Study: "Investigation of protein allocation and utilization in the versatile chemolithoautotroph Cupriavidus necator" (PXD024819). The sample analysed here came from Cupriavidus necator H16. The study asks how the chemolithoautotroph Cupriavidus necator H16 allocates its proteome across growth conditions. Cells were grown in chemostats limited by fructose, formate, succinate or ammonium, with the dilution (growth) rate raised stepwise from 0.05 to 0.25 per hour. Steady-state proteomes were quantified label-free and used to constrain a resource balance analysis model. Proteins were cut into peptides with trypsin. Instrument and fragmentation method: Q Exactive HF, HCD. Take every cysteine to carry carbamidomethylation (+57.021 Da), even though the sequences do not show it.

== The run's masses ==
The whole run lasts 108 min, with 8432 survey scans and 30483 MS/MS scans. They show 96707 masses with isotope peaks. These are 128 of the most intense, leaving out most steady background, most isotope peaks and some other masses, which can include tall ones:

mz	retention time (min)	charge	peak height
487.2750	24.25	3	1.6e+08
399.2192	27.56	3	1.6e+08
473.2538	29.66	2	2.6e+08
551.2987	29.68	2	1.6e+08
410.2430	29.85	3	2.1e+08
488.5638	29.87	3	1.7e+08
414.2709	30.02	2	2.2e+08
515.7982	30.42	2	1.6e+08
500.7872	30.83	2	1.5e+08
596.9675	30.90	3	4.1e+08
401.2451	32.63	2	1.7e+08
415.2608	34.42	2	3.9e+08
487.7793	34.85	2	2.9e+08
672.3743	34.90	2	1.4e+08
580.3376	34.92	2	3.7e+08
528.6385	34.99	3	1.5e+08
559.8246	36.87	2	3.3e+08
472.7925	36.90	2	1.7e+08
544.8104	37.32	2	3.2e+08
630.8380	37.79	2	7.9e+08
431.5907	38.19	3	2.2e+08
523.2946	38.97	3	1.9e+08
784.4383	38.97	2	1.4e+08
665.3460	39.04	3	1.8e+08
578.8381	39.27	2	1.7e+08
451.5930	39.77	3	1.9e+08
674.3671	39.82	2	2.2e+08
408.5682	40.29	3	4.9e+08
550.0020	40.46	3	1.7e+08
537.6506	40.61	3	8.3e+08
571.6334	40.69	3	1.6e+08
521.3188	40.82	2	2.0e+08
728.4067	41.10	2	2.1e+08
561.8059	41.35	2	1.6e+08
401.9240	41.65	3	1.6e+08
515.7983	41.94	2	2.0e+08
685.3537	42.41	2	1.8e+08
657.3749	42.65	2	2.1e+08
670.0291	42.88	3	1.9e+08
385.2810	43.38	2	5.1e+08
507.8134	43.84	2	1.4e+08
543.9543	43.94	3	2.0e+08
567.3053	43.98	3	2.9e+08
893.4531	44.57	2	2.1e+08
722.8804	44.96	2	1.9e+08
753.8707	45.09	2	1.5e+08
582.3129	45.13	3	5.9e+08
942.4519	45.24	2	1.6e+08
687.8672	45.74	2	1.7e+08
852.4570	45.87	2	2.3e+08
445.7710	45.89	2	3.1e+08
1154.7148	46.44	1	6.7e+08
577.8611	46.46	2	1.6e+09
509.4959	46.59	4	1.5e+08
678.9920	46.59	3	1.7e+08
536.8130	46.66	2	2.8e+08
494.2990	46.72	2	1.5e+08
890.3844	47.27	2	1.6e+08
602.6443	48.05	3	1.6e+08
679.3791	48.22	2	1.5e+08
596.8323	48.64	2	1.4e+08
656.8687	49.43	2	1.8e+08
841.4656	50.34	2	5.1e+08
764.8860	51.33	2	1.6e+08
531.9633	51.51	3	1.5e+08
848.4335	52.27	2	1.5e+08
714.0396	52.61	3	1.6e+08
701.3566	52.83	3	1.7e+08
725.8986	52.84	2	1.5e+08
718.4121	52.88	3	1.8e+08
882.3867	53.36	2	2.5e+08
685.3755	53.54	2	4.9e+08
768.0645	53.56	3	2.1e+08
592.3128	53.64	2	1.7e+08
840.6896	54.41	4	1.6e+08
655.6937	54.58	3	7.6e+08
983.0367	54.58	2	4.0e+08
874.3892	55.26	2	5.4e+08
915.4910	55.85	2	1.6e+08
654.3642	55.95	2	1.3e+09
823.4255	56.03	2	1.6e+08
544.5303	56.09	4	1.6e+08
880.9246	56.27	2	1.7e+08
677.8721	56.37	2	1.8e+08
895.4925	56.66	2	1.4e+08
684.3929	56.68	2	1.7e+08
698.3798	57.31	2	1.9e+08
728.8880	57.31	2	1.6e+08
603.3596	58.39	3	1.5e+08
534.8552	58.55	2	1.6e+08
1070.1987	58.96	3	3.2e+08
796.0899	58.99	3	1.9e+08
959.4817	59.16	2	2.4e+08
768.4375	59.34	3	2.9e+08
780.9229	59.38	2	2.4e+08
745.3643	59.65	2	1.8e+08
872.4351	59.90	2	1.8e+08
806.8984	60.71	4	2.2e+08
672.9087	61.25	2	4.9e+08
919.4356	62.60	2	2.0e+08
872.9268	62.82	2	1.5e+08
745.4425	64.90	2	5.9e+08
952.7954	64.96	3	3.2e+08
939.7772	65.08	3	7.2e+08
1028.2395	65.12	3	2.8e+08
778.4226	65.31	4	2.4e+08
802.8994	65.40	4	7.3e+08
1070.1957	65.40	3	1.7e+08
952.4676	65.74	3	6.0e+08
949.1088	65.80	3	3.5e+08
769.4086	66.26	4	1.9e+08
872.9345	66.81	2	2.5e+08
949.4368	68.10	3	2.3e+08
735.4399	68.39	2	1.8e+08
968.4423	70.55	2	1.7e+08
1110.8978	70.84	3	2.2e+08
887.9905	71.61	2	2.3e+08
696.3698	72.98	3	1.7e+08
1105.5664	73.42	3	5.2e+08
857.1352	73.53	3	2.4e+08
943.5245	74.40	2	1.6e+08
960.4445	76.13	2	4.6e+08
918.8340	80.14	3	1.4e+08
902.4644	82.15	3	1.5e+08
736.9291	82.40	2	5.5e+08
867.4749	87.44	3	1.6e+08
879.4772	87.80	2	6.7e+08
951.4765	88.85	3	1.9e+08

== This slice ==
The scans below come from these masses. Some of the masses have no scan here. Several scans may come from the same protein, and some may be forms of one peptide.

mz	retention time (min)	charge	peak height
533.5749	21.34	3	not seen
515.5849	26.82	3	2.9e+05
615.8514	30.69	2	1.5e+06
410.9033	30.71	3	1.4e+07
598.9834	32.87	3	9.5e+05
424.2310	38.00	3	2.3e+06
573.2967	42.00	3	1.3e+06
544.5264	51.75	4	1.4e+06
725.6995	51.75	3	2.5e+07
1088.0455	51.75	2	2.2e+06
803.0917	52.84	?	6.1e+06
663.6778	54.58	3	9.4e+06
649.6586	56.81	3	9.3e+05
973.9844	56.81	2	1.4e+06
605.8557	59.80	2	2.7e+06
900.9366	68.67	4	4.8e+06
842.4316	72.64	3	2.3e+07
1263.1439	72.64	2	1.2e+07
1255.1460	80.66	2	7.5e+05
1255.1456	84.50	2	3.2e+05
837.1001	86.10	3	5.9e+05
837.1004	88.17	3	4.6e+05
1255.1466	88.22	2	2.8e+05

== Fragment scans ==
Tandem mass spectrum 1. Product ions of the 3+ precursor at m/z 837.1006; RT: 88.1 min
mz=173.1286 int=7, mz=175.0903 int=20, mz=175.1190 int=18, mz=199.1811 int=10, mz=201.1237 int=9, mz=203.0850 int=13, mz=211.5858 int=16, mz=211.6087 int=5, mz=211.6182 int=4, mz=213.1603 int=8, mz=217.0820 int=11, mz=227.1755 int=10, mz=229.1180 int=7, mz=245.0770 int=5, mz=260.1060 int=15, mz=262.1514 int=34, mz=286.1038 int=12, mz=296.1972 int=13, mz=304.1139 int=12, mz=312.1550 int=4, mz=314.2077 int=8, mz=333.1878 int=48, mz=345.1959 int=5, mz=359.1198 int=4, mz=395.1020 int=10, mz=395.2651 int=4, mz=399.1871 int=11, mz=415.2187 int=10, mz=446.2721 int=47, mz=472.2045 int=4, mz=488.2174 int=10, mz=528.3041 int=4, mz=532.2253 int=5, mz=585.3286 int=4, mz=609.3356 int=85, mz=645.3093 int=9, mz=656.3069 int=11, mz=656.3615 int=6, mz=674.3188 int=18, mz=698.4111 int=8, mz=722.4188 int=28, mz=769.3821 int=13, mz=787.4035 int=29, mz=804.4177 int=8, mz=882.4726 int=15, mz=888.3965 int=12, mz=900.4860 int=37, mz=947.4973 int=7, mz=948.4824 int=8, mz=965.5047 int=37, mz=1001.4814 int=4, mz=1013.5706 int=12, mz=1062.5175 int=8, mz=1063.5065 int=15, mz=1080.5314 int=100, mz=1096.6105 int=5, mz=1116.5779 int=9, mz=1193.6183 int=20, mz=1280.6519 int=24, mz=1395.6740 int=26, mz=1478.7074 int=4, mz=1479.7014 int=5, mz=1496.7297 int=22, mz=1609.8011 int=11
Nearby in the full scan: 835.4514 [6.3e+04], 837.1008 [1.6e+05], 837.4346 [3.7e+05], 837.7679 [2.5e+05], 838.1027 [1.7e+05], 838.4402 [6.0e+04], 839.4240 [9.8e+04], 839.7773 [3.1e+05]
Best candidate: AMGLDSVLIITDSLDENLYLASR [high]
Fragment assignments:
173.1286 int(SL-CO)
175.0903 a2
175.1190 y1
199.1811 int(LI-CO)
201.1237 int(SL)
203.0850 b2
213.1603 int(VL)
217.0820 int(TD)
227.1755 int(LI)
229.1180 int(LD)
245.0770 int(DE)
260.1060 b3
262.1514 y2
286.1038 int(TDS-H2O)
304.1139 int(TDS)
333.1878 y3
359.1198 int(DEN)
415.2187 int(LDSV)
446.2721 y4
472.2045 int(LDEN)
488.2174 b5
609.3356 y5
656.3069 b7-H2O
674.3188 b7
722.4188 y6
787.4035 b8
882.4726 b9-H2O
900.4860 b9
947.4973 y8-H2O
948.4824 y8-NH3
965.5047 y8
1013.5706 b10
1062.5175 y9-H2O
1063.5065 y9-NH3
1080.5314 y9
1096.6105 b11-H2O
1193.6183 y10
1280.6519 y11
1395.6740 y12
1478.7074 y13-H2O
1479.7014 y13-NH3
1496.7297 y13
1609.8011 y14

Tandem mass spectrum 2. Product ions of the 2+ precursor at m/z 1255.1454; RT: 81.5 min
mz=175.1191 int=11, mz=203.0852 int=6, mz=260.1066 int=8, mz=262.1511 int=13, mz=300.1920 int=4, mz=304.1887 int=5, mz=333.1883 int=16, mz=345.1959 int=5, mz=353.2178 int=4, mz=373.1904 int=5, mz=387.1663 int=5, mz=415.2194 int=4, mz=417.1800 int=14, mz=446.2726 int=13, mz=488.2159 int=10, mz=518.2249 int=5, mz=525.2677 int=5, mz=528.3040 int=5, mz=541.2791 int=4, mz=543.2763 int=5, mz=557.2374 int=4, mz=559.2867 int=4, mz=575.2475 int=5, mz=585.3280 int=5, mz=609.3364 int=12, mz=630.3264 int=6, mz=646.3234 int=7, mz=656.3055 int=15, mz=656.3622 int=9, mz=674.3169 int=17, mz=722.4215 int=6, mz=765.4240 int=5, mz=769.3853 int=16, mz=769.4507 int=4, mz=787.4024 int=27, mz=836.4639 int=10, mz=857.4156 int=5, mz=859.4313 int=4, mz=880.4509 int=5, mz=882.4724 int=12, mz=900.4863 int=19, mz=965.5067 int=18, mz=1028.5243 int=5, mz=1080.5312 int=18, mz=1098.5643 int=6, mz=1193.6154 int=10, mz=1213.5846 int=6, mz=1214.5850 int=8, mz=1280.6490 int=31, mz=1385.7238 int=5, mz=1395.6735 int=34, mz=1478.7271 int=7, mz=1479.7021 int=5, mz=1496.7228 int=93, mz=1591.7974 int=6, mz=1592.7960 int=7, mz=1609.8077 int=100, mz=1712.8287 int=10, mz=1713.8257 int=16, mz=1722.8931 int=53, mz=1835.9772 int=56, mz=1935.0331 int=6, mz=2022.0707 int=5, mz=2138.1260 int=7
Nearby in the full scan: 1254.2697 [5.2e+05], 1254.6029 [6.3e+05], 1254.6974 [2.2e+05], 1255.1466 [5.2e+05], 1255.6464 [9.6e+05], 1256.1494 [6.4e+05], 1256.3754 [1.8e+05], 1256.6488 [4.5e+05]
Same neutral mass as scan 1, at another charge, but 7 min earlier. The peaks in common include scan 1's y6, y8, y9, y10, y11, y12, y13 and y14.
Best candidate: AMGLDSVLIITDSLDENLYLASR [high]
Fragment assignments:
175.1191 y1
203.0852 b2
260.1066 b3
262.1511 y2
300.1920 int(SVL)
333.1883 y3
345.1959 a4
373.1904 b4
415.2194 int(LDSV)
417.1800 int(MGLD)
446.2726 y4
488.2159 b5
557.2374 b6-H2O
575.2475 b6
609.3364 y5
646.3234 a7
656.3055 b7-H2O
674.3169 b7
722.4215 y6
769.3853 b8-H2O
787.4024 b8
836.4639 y7
882.4724 b9-H2O
900.4863 b9
965.5067 y8
1080.5312 y9
1193.6154 y10
1280.6490 y11
1395.6735 y12
1479.7021 y13-NH3
1496.7228 y13
1591.7974 y14-H2O
1592.7960 y14-H2O isotope
1609.8077 y14
1722.8931 y15
1835.9772 y16
1935.0331 y17
2022.0707 y18

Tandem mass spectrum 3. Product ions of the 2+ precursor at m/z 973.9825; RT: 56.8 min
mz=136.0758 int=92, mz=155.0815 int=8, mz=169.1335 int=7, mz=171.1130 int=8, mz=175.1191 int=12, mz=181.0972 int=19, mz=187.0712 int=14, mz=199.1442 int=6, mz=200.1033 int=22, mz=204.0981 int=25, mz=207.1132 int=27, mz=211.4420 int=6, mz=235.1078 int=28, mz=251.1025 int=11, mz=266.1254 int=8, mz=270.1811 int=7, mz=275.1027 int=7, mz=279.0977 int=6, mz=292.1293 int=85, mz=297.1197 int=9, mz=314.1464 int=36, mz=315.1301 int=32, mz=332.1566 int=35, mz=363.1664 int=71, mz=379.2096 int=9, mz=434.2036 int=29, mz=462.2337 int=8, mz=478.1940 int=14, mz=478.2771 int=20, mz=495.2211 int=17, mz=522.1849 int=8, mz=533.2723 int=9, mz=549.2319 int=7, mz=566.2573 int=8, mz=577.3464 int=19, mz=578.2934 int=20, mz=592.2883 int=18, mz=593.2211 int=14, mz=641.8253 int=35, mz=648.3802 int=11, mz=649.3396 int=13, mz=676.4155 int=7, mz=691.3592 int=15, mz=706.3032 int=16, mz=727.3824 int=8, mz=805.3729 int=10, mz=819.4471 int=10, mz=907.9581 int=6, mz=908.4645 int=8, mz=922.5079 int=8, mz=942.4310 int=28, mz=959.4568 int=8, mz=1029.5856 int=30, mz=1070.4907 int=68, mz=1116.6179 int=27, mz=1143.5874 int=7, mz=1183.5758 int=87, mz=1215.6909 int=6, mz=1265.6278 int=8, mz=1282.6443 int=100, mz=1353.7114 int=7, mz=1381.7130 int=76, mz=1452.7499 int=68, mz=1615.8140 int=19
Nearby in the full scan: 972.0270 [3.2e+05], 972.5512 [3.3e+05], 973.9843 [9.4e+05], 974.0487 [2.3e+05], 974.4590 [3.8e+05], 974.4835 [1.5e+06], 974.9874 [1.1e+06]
Best candidate: DYNEALVHQIVVAYQAN [high]
Fragment assignments:
136.0758 immonium Y
171.1130 int(VA)
187.0712 y2-NH3
199.1442 int(VV)
200.1033 int(QA)
204.0981 y2
207.1132 int(AY-CO)
235.1078 int(AY)
251.1025 a2
266.1254 int(HQ)
270.1811 int(VVA)
279.0977 b2
292.1293 int(YQ)
314.1464 y3-H2O
315.1301 y3-NH3
332.1566 y3
363.1664 int(AYQ)
379.2096 int(HQI)
434.2036 int(AYQA)
462.2337 int(VAYQ)
478.1940 y4-NH3
478.2771 int(LVHQ)
495.2211 y4
522.1849 b4
549.2319 y5-NH3
566.2573 y5
592.2883 b10++
593.2211 b5
641.8253 b11++
691.3592 b12++
706.3032 b6
805.3729 b7
907.9581 b16++
908.4645 b16++ isotope
942.4310 b8
1070.4907 b9
1183.5758 b10
1265.6278 b11-NH3
1282.6443 b11
1353.7114 a12
1381.7130 b12
1452.7499 b13
1615.8140 b14

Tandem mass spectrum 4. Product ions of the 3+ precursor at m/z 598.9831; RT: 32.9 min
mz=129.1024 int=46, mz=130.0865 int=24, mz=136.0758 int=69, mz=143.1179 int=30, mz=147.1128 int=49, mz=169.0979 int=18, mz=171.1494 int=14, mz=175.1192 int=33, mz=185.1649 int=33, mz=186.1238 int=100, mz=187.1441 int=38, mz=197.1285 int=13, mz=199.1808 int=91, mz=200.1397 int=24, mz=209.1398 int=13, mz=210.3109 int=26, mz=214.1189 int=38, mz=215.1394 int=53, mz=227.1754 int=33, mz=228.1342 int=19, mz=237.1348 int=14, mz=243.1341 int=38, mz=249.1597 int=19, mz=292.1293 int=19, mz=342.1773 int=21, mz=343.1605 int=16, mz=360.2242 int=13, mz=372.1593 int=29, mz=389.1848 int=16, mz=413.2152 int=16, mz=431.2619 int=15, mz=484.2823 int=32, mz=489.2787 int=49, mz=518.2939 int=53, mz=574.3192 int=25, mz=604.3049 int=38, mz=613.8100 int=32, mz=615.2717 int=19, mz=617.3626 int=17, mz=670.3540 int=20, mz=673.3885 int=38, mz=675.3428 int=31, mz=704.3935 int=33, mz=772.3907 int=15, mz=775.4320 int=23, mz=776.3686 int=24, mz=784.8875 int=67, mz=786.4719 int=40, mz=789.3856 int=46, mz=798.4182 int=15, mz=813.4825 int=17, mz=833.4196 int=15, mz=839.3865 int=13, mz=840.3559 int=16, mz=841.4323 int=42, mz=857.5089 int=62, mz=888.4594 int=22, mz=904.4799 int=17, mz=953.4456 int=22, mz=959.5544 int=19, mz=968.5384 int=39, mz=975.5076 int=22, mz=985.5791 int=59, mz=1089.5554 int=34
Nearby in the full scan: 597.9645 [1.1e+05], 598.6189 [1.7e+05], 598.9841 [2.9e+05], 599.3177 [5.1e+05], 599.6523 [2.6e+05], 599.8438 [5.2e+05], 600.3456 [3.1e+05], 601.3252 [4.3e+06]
Best candidate: ILNDLHNAEASVSAGGVK [high]
Fragment assignments:
129.1024 y1-H2O
130.0865 y1-NH3
147.1128 y1
199.1808 a2
214.1189 int(GGV)
227.1754 b2
343.1605 int(LND)
360.2242 y4
431.2619 y5
518.2939 y6
613.8100 y13++
617.3626 y7
670.3540 y14++
704.3935 y8
775.4320 y9
776.3686 y16-NH3++
784.8875 y16++
841.4323 y17++
904.4799 y10
975.5076 y11
1089.5554 y12

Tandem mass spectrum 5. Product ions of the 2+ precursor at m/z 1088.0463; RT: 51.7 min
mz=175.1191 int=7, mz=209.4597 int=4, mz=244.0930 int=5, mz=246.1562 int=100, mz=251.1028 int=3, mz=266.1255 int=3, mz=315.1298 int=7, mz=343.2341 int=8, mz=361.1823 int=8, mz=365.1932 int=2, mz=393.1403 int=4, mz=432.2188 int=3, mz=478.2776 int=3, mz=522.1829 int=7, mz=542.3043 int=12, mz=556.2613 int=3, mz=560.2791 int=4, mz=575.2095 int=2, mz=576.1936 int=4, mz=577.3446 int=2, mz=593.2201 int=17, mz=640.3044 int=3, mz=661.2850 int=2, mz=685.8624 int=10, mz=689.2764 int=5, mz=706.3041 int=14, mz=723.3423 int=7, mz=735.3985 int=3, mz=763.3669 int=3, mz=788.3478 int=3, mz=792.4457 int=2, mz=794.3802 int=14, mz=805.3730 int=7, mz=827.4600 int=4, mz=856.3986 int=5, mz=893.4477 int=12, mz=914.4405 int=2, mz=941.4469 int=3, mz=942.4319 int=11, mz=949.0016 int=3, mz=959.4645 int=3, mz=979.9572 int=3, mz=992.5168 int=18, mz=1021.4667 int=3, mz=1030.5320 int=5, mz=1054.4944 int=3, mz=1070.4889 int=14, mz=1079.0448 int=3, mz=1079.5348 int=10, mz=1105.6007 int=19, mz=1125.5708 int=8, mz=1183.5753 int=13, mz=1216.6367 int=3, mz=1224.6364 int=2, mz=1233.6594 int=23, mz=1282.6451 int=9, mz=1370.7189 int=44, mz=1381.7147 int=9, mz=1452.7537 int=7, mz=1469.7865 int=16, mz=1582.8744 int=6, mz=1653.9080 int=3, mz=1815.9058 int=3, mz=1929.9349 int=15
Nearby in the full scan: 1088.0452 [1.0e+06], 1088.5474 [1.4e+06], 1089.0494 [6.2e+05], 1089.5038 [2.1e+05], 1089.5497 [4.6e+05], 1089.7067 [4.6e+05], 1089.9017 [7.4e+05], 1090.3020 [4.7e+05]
Relative to scan 3, this peptide measures about 228.13 Da heavier. The peaks in common include that scan's b6, b7, b8, b9, b10, b11, b12 and b13. Moved by the same mass: scan 3's y2 to 432.2188 (y4 here), y3 to 560.2791 (y5 here), y4 to 723.3423 (y6 here), y5 to 794.3802 (y7 here).
Best candidate: DYNEALVHQIVVAYQAN[+0.9840]AR [high]
Fragment assignments:
175.1191 y1
244.0930 int(NE)
246.1562 y2
251.1028 a2
266.1255 int(HQ)
315.1298 int(NEA)
361.1823 y3
365.1932 int(VHQ)
393.1403 b3
432.2188 y4
478.2776 int(LVHQ)
522.1829 b4
560.2791 y5
575.2095 b5-H2O
576.1936 b5-NH3
593.2201 b5
685.8624 y12++
689.2764 b6-NH3
706.3041 b6
723.3423 y6
735.3985 y13++
788.3478 b7-NH3
794.3802 y7
805.3730 b7
827.4600 y15++
893.4477 y8
914.4405 a8
942.4319 b8
949.0016 y17++
992.5168 y9
1030.5320 y18++
1070.4889 b9
1079.0448 parent-H2O++
1079.5348 parent-NH3++
1105.6007 y10
1183.5753 b10
1216.6367 y11-NH3
1233.6594 y11
1282.6451 b11
1370.7189 y12
1381.7147 b12
1452.7537 b13
1469.7865 y13
1582.8744 y14
1653.9080 y15
1929.9349 b17

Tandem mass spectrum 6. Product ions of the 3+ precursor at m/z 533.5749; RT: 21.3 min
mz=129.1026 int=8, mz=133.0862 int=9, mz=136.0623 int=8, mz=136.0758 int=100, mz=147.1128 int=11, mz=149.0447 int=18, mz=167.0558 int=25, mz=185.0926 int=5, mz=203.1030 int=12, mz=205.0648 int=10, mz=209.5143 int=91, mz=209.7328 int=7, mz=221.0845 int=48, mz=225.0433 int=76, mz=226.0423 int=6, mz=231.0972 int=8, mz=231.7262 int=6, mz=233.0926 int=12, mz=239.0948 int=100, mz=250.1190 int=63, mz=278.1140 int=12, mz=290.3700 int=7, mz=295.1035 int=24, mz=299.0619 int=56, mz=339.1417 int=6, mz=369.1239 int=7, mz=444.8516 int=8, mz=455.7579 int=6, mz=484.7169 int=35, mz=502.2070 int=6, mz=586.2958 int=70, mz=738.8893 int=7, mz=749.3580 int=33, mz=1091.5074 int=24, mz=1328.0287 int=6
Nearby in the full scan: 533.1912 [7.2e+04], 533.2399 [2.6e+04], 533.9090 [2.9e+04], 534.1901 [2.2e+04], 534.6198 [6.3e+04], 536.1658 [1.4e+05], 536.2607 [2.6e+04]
Best candidate: NYTEGGDLYGGSHTK [fairly high]
Fragment assignments:
129.1026 y1-H2O
136.0758 immonium Y
147.1128 y1
250.1190 a2
278.1140 b2
339.1417 int(GGSH)
586.2958 y6
749.3580 y7
1091.5074 y11

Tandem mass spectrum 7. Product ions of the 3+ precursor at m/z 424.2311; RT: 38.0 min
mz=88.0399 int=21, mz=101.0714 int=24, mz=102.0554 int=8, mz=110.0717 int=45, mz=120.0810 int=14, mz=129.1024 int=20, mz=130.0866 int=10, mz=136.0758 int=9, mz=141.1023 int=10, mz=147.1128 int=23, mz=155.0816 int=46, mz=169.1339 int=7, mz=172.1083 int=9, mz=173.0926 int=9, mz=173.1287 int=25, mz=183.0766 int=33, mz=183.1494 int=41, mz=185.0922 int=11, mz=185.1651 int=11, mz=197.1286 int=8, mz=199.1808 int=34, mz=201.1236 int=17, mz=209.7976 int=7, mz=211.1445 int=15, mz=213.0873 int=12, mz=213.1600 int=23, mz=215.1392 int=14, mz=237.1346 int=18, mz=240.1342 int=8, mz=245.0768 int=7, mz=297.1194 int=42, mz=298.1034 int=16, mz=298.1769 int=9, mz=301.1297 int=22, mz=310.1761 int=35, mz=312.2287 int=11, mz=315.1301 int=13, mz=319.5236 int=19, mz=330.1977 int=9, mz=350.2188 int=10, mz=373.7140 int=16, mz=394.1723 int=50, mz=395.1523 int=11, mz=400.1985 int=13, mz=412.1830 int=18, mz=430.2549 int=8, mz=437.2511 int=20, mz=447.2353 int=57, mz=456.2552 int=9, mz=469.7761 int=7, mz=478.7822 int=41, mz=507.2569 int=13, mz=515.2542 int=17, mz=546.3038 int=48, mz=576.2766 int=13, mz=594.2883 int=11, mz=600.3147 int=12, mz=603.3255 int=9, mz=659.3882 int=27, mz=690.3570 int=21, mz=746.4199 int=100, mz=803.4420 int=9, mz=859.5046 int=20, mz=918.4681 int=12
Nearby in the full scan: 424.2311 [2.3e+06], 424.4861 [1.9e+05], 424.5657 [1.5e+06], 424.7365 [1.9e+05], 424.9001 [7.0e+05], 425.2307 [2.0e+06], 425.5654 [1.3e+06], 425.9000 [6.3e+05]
Best candidate: QADPLSLVHYK [high]
Fragment assignments:
88.0399 immonium D
101.0714 a1
110.0717 immonium H
129.1024 y1-H2O
130.0866 y1-NH3
136.0758 immonium Y
147.1128 y1
172.1083 a2
173.1287 int(LS-CO)
183.0766 b2-NH3
183.1494 int(PL-CO)
185.0922 int(DP-CO)
185.1651 int(LV-CO)
201.1236 int(LS)
211.1445 int(PL)
213.0873 int(DP)
213.1600 int(LV)
237.1346 int(VH)
297.1194 b3-H2O
298.1034 b3-NH3
298.1769 int(PLS)
301.1297 int(HY)
310.1761 y2
315.1301 b3
319.5236 y8+++
330.1977 y5++
350.2188 int(LVH)
373.7140 y6++
394.1723 b4-H2O
395.1523 b4-NH3
400.1985 int(VHY)
412.1830 b4
430.2549 y7++
437.2511 int(SLVH)
447.2353 y3
469.7761 y8-H2O++
478.7822 y8++
507.2569 b5-H2O
546.3038 y4
594.2883 b6-H2O
659.3882 y5
746.4199 y6
859.5046 y7
Apparently also in the isolation window: LLEDLSFHATK [z=3] - y4 456.2552, y5 603.3255, y6 690.3570, y7 803.4420, y8 918.4681

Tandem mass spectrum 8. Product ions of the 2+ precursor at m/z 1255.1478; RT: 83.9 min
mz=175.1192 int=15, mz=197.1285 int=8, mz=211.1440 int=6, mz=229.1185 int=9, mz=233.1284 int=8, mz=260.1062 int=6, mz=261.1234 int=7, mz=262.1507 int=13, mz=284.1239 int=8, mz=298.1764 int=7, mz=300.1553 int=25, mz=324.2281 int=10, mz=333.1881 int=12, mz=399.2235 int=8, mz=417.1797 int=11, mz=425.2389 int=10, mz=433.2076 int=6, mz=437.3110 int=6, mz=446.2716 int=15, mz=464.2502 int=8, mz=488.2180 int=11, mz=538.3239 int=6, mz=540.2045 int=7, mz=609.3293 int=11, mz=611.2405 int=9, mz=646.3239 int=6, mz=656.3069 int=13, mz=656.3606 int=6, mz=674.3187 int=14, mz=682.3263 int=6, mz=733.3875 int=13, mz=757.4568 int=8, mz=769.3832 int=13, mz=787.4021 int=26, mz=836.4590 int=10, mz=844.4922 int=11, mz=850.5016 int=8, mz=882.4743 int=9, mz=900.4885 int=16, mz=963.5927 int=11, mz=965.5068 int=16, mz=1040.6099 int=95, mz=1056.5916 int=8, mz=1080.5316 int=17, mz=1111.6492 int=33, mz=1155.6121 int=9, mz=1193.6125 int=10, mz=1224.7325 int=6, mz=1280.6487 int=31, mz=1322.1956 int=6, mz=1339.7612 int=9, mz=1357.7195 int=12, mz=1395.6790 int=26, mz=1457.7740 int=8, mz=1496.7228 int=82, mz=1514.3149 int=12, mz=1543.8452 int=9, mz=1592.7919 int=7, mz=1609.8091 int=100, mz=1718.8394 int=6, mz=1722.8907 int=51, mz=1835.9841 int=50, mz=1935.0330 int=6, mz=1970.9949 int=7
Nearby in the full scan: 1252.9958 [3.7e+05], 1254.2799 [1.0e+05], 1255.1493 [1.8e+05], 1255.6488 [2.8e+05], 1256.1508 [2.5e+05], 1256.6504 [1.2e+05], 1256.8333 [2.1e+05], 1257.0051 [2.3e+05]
Same neutral mass as scan 1, at another charge, but 4 min earlier. The peaks in common include scan 1's y5, y8, y9, y10, y11, y12, y13 and y14.
Best candidate: AMGLDSVLIITDSLDENLYLASR [high]
Fragment assignments:
175.1192 y1
229.1185 int(LD)
260.1062 b3
262.1507 y2
333.1881 y3
417.1797 int(MGLD)
446.2716 y4
488.2180 b5
609.3293 y5
646.3239 a7
656.3069 b7-H2O
674.3187 b7
787.4021 b8
836.4590 y7
882.4743 b9-H2O
900.4885 b9
965.5068 y8
1080.5316 y9
1193.6125 y10
1280.6487 y11
1395.6790 y12
1496.7228 y13
1592.7919 y14-NH3
1609.8091 y14
1722.8907 y15
1835.9841 y16
1935.0330 y17

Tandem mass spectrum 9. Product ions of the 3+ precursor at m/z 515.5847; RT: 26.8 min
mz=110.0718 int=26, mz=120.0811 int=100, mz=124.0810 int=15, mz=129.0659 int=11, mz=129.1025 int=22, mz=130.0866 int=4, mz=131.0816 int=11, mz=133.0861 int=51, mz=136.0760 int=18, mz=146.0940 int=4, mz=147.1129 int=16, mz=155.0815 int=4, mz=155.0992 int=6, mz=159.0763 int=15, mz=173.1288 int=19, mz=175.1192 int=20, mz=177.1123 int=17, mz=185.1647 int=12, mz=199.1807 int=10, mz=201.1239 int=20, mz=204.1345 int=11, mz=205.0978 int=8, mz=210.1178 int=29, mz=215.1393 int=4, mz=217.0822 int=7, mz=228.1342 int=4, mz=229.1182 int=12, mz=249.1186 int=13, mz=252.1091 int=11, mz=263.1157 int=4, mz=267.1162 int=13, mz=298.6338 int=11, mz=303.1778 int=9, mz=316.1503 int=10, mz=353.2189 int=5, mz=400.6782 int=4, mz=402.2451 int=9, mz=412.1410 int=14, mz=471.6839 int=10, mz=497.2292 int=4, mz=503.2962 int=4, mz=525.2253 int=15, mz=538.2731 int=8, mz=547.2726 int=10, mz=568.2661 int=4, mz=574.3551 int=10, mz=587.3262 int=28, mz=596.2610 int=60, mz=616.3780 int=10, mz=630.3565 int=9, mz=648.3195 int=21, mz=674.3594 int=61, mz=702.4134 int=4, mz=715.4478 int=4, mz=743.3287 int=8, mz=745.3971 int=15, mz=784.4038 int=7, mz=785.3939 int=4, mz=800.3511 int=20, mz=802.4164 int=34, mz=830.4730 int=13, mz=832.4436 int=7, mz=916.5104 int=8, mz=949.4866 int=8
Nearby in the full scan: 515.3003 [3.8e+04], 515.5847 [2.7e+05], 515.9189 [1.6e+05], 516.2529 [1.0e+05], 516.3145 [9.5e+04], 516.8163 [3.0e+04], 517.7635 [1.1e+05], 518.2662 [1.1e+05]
Best candidate: HNCLAFGASANVQR [high]
Fragment assignments:
110.0718 immonium H
120.0811 immonium F
129.0659 int(GA)
131.0816 int(AS-CO)
159.0763 int(AS)
175.1192 y1
205.0978 int(FG)
228.1342 int(VQ)
252.1091 b2
263.1157 b4++
298.6338 b5++
303.1778 y2
400.6782 b7++
402.2451 y3
412.1410 b3
497.2292 a4
525.2253 b4
568.2661 a5
587.3262 y5
596.2610 b5
674.3594 y6
743.3287 b6
745.3971 y7
784.4038 y8-H2O
785.3939 y8-NH3
800.3511 b7
802.4164 y8
949.4866 y9

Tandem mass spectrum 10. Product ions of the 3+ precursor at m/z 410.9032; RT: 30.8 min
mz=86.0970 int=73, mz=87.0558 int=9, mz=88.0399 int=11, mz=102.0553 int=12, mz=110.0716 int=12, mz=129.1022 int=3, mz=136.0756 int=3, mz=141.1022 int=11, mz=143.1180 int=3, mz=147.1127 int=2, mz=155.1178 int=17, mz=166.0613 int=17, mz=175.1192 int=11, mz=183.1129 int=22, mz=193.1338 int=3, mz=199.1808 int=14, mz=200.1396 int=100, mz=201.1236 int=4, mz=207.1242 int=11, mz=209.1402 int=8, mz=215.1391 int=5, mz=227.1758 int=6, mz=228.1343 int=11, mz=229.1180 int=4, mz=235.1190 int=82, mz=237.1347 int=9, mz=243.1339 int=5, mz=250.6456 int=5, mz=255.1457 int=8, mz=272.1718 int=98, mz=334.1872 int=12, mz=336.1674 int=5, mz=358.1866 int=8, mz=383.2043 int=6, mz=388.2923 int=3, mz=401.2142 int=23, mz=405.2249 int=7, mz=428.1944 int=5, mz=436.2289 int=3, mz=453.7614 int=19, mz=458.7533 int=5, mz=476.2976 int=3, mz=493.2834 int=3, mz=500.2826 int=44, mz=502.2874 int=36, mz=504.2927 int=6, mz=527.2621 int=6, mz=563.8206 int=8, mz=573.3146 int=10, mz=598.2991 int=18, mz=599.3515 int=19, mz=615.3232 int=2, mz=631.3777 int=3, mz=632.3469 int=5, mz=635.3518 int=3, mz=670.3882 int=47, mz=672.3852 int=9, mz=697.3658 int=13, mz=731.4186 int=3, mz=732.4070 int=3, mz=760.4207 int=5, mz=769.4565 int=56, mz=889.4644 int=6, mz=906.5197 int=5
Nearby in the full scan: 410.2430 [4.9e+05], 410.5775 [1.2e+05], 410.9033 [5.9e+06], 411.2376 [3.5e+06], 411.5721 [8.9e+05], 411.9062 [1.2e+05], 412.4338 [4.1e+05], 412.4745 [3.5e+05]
Best candidate: NLPHVAVVEPR [high]
Fragment assignments:
86.0970 immonium L/I
87.0558 a1
102.0553 immonium E
110.0716 immonium H
175.1192 y1
200.1396 a2
201.1236 int(VE-CO)
207.1242 int(PH-CO)
209.1402 int(HV-CO)
228.1343 b2
229.1180 int(VE)
235.1190 int(PH)
237.1347 int(HV)
250.6456 y4++
255.1457 y2-NH3
272.1718 y2
334.1872 int(PHV)
383.2043 y3-H2O
401.2142 y3
405.2249 parent-NH3+++
453.7614 y8++
493.2834 y9-H2O++
500.2826 y4
502.2874 y9++
504.2927 int(PHVAV)
599.3515 y5
615.3232 b6-NH3
632.3469 b6
670.3882 y6
731.4186 b7
769.4565 y7
906.5197 y8

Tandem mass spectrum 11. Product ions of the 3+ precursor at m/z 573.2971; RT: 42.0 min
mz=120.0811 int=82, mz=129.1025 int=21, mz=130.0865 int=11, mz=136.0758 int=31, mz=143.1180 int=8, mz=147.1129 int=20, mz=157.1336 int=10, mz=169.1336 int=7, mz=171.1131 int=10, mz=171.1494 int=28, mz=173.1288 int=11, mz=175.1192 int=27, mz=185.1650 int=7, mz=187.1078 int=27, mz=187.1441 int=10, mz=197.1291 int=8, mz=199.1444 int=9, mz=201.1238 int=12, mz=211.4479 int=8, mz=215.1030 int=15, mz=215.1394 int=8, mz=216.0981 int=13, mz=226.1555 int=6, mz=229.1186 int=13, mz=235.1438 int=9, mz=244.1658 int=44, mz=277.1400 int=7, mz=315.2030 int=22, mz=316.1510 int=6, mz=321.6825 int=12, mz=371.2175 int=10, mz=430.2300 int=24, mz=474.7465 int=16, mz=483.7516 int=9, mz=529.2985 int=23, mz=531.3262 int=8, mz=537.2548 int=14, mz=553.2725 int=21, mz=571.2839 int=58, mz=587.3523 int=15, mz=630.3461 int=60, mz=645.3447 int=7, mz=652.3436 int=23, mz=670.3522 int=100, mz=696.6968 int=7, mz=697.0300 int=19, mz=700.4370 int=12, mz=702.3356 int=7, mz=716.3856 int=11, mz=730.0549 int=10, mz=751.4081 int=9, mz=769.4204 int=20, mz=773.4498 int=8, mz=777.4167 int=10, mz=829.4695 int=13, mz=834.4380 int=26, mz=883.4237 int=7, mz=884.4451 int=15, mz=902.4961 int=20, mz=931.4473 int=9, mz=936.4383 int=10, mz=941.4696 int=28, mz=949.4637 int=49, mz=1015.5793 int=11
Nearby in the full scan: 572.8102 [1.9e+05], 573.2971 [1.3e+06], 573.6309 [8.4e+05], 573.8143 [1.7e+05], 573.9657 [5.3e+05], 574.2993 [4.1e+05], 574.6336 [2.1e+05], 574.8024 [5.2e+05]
Best candidate: EGRIN[+0.9840]VVDGFTVDAPK [fairly high]
Fragment assignments:
120.0811 immonium F
129.1025 y1-H2O
130.0865 y1-NH3
147.1129 y1
171.1494 int(VV-CO)
173.1288 int(TV-CO)
187.1078 int(N[+0.9840]V-CO)
199.1444 int(VV)
201.1238 int(TV)
215.1030 int(N[+0.9840]V)
226.1555 y2-H2O
229.1186 int(IN[+0.9840])
244.1658 y2
277.1400 b5-H2O++
315.2030 y3
316.1510 int(TVD)
430.2300 y4
529.2985 y5
553.2725 b5-H2O
571.2839 b5
630.3461 y6
652.3436 b6-H2O
670.3522 b6
751.4081 b7-H2O
769.4204 b7
777.4167 y7
834.4380 y8
884.4451 b8
931.4473 y9-H2O
941.4696 b9
949.4637 y9

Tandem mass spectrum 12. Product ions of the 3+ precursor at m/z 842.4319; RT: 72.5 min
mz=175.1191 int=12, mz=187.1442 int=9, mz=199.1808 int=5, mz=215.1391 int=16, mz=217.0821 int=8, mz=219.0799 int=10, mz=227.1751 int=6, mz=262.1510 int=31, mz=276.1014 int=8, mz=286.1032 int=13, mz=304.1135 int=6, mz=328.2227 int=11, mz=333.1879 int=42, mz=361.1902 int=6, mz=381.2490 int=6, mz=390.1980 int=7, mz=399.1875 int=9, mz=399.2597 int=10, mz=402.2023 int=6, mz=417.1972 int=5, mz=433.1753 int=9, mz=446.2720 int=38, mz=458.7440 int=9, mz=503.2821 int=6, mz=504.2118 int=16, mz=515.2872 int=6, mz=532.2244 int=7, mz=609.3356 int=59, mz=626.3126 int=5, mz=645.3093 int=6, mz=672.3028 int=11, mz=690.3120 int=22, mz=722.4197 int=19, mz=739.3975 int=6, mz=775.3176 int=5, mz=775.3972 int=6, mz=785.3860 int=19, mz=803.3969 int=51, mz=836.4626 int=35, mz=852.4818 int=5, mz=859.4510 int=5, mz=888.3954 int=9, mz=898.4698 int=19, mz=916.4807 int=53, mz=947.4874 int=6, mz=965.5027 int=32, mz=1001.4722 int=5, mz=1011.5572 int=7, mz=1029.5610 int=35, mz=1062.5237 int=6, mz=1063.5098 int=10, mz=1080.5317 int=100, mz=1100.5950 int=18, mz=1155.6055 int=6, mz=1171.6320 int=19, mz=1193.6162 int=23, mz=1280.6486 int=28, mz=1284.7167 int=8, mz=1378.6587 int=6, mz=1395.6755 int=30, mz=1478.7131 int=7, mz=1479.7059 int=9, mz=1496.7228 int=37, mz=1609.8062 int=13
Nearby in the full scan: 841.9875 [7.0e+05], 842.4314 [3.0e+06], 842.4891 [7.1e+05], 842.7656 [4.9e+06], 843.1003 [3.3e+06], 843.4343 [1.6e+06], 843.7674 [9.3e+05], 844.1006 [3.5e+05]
Against scan 8, this peptide measures about 15.99 Da heavier. Shared peaks include scan 8's y7, y8, y9, y10, y11, y12, y13 and y14. Moved by the same mass: scan 8's b3 to 276.1014, b5 to 504.2118, b7 to 690.3120, b8 to 803.3969, b9 to 916.4807.
Best candidate: AM[+15.9949]GLDSVLIITDSLDENLYLASR [high]
Fragment assignments:
175.1191 y1
199.1808 int(LI-CO)
217.0821 int(TD)
219.0799 b2
227.1751 int(LI)
262.1510 y2
276.1014 b3
286.1032 int(TDS-H2O)
304.1135 int(TDS)
333.1879 y3
417.1972 int(ITDS)
433.1753 int(M[+15.9949]GLD)
446.2720 y4
504.2118 b5
609.3356 y5
626.3126 b7-CH4SO
672.3028 b7-H2O
690.3120 b7
722.4197 y6
739.3975 b8-CH4SO
775.3972 a8
785.3860 b8-H2O
803.3969 b8
836.4626 y7
852.4818 b9-CH4SO
898.4698 b9-H2O
916.4807 b9
947.4874 y8-H2O
965.5027 y8
1029.5610 b10
1062.5237 y9-H2O
1063.5098 y9-NH3
1080.5317 y9
1193.6162 y10
1280.6486 y11
1378.6587 y12-NH3
1395.6755 y12
1478.7131 y13-H2O
1479.7059 y13-NH3
1496.7228 y13
1609.8062 y14
Apparently also in the isolation window: TLLALAAGLEQVLDQK [z=2] - b2 215.1391, b3 328.2227, y3 390.1980, b4 399.2597, y4 503.2821, y7 859.4510, y10 1100.5950, y11 1171.6320, y12 1284.7167

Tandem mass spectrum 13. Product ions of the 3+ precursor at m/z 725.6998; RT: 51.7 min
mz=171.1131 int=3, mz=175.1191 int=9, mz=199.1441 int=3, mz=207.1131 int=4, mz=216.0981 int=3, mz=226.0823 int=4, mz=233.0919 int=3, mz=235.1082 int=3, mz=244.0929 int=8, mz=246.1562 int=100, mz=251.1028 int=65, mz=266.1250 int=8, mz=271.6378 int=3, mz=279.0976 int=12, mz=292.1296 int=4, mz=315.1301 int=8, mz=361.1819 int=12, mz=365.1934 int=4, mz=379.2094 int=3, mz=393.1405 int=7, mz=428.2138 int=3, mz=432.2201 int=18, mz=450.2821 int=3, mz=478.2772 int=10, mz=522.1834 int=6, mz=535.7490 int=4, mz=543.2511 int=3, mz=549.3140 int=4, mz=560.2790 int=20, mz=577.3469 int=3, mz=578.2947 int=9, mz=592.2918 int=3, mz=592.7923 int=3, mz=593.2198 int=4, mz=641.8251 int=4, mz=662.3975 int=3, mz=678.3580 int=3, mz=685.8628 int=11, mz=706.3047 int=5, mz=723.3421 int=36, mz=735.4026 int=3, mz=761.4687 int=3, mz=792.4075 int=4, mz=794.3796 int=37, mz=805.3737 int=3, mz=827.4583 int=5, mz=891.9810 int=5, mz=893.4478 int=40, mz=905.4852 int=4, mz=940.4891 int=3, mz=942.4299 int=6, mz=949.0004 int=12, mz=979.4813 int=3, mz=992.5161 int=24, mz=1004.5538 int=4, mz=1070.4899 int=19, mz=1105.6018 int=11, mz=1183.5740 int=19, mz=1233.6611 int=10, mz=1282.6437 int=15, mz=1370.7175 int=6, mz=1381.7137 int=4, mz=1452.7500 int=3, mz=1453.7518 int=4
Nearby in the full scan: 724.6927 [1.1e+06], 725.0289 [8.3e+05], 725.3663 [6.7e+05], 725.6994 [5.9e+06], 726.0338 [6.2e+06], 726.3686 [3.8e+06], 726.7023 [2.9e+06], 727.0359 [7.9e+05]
The same neutral mass as scan 5, at another charge and at about the same time. Recurring here: scan 5's y9, y10, y11, y12, y12++, y13++, y15++ and y17++.
Best candidate: DYNEALVHQIVVAYQAN[+0.9840]AR [high]
Fragment assignments:
171.1131 int(VA)
175.1191 y1
199.1441 int(VV)
207.1131 int(AY-CO)
216.0981 int(NE-CO)
226.0823 int(NE-H2O)
235.1082 int(AY)
244.0929 int(NE)
246.1562 y2
251.1028 a2
266.1250 int(HQ)
279.0976 b2
292.1296 int(YQ)
315.1301 int(NEA)
361.1819 y3
365.1934 int(VHQ)
379.2094 int(HQI)
393.1405 b3
428.2138 int(NEAL)
432.2201 y4
478.2772 int(LVHQ)
522.1834 b4
535.7490 b9++
543.2511 y5-NH3
560.2790 y5
592.2918 b10++
592.7923 b10++ isotope
593.2198 b5
641.8251 b11++
685.8628 y12++
706.3047 b6
723.3421 y6
735.4026 y13++
794.3796 y7
805.3737 b7
827.4583 y15++
891.9810 y16++
893.4478 y8
940.4891 y17-NH3++
942.4299 b8
949.0004 y17++
992.5161 y9
1070.4899 b9
1105.6018 y10
1183.5740 b10
1233.6611 y11
1282.6437 b11
1370.7175 y12
1381.7137 b12
1452.7500 b13
1453.7518 b13 isotope

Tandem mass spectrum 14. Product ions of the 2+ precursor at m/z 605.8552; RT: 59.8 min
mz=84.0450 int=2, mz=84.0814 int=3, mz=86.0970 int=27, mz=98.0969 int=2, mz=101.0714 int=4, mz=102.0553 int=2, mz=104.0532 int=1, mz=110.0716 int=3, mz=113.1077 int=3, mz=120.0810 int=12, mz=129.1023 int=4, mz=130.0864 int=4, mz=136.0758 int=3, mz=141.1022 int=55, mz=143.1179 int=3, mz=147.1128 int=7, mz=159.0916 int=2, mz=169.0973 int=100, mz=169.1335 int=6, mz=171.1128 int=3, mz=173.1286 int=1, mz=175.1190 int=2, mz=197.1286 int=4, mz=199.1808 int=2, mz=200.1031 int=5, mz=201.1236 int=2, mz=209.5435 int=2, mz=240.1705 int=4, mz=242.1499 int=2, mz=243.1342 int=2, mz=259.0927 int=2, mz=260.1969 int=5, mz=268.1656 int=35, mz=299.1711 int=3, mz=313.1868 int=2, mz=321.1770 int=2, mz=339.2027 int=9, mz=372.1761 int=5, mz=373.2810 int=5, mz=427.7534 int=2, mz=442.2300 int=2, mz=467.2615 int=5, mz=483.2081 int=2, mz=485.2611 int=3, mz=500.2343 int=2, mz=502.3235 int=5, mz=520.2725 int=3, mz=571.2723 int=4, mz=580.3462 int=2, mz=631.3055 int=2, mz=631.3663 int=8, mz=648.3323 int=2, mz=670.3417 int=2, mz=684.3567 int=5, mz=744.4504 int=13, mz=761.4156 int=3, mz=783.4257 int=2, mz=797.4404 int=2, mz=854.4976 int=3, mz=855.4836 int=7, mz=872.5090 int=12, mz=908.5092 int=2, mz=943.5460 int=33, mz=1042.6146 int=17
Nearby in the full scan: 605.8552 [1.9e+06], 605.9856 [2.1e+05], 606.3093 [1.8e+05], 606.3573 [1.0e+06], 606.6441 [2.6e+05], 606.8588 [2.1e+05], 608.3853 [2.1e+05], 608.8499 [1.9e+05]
Best candidate: [+26.0157]-AAVAQIEELLK [fairly high]
Fragment assignments:
84.0450 immonium E-H2O
84.0814 immonium K-NH3
86.0970 immonium L/I
101.0714 immonium Q
102.0553 immonium E
129.1023 y1-H2O
130.0864 y1-NH3
141.1022 a2
143.1179 int(AV-CO)
147.1128 y1
169.0973 b2
171.1128 int(AV)
200.1031 int(AQ)
240.1705 a3
242.1499 int(QI)
243.1342 int(IE)
259.0927 int(EE)
260.1969 y2
268.1656 b3
299.1711 int(VAQ)
313.1868 int(AQI)
339.2027 b4
372.1761 int(IEE)
373.2810 y3
427.7534 y7-H2O++
442.2300 int(AQIE)
467.2615 b5
485.2611 int(IEEL)
500.2343 int(QIEE)
502.3235 y4
580.3462 b6
631.3663 y5
744.4504 y6
854.4976 y7-H2O
855.4836 y7-NH3
872.5090 y7
943.5460 y8
1042.6146 y9

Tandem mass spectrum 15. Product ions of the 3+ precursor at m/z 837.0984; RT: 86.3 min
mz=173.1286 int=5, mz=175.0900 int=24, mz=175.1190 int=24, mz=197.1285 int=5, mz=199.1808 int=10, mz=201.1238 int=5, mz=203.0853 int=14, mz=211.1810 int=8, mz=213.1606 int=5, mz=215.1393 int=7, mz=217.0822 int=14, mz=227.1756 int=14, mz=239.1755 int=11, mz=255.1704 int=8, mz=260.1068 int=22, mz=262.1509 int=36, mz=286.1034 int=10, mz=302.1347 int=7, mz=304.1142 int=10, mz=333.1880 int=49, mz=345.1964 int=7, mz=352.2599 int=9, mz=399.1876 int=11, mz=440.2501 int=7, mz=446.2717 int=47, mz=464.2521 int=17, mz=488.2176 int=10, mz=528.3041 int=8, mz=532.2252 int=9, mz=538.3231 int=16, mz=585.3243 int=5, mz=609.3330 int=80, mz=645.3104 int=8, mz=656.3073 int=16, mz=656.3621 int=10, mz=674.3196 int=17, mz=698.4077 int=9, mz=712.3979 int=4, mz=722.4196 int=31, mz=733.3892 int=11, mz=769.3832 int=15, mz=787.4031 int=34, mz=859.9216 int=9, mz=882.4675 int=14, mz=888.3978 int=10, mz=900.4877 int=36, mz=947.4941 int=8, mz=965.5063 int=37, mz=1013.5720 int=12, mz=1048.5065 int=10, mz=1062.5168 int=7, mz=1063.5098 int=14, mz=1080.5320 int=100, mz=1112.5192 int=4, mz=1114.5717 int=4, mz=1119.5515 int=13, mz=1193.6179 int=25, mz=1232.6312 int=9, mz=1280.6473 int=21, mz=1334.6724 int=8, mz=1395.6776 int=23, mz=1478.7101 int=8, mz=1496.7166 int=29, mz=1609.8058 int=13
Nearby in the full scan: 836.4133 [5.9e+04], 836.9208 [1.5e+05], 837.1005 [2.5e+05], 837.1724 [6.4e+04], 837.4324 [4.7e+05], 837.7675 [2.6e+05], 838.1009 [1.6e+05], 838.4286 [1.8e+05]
Same neutral mass as scan 2, at another charge, but 5 min later. Shared peaks include scan 2's y6, y8, y9, y10, y11, y12, y13 and y14.
Best candidate: AMGLDSVLIITDSLDENLYLASR [high]
Fragment assignments:
173.1286 int(SL-CO)
175.0900 a2
175.1190 y1
197.1285 int(IT-H2O)
199.1808 int(LI-CO)
201.1238 int(SL)
203.0853 b2
213.1606 int(VL)
215.1393 int(IT)
217.0822 int(TD)
227.1756 int(LI)
260.1068 b3
262.1509 y2
286.1034 int(TDS-H2O)
302.1347 int(DSV)
304.1142 int(TDS)
333.1880 y3
446.2717 y4
488.2176 b5
609.3330 y5
656.3073 b7-H2O
674.3196 b7
722.4196 y6
787.4031 b8
882.4675 b9-H2O
900.4877 b9
947.4941 y8-H2O
965.5063 y8
1013.5720 b10
1062.5168 y9-H2O
1063.5098 y9-NH3
1080.5320 y9
1193.6179 y10
1280.6473 y11
1395.6776 y12
1478.7101 y13-H2O
1496.7166 y13
1609.8058 y14

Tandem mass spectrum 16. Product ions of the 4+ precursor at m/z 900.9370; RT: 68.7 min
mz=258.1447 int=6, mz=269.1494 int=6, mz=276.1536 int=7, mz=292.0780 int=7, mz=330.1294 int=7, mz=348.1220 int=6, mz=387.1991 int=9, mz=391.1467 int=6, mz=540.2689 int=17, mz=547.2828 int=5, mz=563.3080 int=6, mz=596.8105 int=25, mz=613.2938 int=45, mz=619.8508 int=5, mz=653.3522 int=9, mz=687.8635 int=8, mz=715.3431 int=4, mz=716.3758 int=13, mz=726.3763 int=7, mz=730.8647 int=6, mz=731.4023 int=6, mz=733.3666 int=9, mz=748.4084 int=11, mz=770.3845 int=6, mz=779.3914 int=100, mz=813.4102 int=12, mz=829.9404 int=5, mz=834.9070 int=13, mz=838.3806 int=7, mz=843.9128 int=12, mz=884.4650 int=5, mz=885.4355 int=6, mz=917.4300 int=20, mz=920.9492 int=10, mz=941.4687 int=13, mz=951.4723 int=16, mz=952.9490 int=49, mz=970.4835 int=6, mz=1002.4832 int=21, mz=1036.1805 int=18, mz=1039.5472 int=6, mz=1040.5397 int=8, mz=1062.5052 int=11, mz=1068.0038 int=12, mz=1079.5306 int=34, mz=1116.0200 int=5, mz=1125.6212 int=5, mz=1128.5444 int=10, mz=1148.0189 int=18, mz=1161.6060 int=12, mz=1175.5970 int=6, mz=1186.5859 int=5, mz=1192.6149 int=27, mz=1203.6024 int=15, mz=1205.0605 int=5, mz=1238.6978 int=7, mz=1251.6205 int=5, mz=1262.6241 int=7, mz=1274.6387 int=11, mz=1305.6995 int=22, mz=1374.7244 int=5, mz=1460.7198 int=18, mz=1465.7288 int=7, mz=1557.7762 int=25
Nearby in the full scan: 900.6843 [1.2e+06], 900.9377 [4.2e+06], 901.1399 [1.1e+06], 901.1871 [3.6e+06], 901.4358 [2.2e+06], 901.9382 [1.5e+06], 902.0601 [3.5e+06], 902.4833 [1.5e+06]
Best candidate: no reliable match

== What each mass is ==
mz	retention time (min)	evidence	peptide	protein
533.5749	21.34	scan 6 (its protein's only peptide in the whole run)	NYTEGGDLYGGSHTK	Uncharacterized protein (Q0KBX4) (rests on one peptide)
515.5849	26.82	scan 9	HNCLAFGASANVQR	LysR family transcriptional regulator (Q0K9K5)
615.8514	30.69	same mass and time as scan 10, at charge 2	NLPHVAVVEPR	rplD
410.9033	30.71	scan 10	NLPHVAVVEPR	rplD
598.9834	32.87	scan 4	ILNDLHNAEASVSAGGVK	LysR family transcriptional regulator (Q0K9K5)
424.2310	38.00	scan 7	QADPLSLVHYK	rplD
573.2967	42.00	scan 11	EGRIN[+0.9840]VVDGFTVDAPK	rplD
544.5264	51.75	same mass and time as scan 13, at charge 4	DYNEALVHQIVVAYQAN[+0.9840]AR	rplD
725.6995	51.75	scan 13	DYNEALVHQIVVAYQAN[+0.9840]AR	rplD
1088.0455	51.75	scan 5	DYNEALVHQIVVAYQAN[+0.9840]AR	rplD
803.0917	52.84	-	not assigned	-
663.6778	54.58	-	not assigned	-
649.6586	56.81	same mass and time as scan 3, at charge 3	DYNEALVHQIVVAYQAN	rplD
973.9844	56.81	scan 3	DYNEALVHQIVVAYQAN	rplD
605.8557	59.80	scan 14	[+26.0157]-AAVAQIEELLK	rplD
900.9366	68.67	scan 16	not assigned	-
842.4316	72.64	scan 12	AM[+15.9949]GLDSVLIITDSLDENLYLASR	rplD
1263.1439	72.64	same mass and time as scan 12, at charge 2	AM[+15.9949]GLDSVLIITDSLDENLYLASR	rplD
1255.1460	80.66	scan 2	AMGLDSVLIITDSLDENLYLASR	rplD
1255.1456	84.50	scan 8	AMGLDSVLIITDSLDENLYLASR	rplD
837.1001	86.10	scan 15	AMGLDSVLIITDSLDENLYLASR	rplD
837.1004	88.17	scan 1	AMGLDSVLIITDSLDENLYLASR	rplD
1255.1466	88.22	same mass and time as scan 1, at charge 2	AMGLDSVLIITDSLDENLYLASR	rplD

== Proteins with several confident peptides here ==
- Scans 1, 2, 3, 5, 7, 8, 10, 11, 12, 13, 14 and 15: 7 peptides of Large ribosomal subunit protein uL4 (rplD, Q0K620). These scans cover residues 26-44, 120-135, 145-189 and 196-206 of its 206 residues.
- Scans 4 and 9: 2 peptides of LysR family transcriptional regulator (H16_A2219, Q0K9K5). These scans cover residues 72-89 and 187-200 of its 317 residues.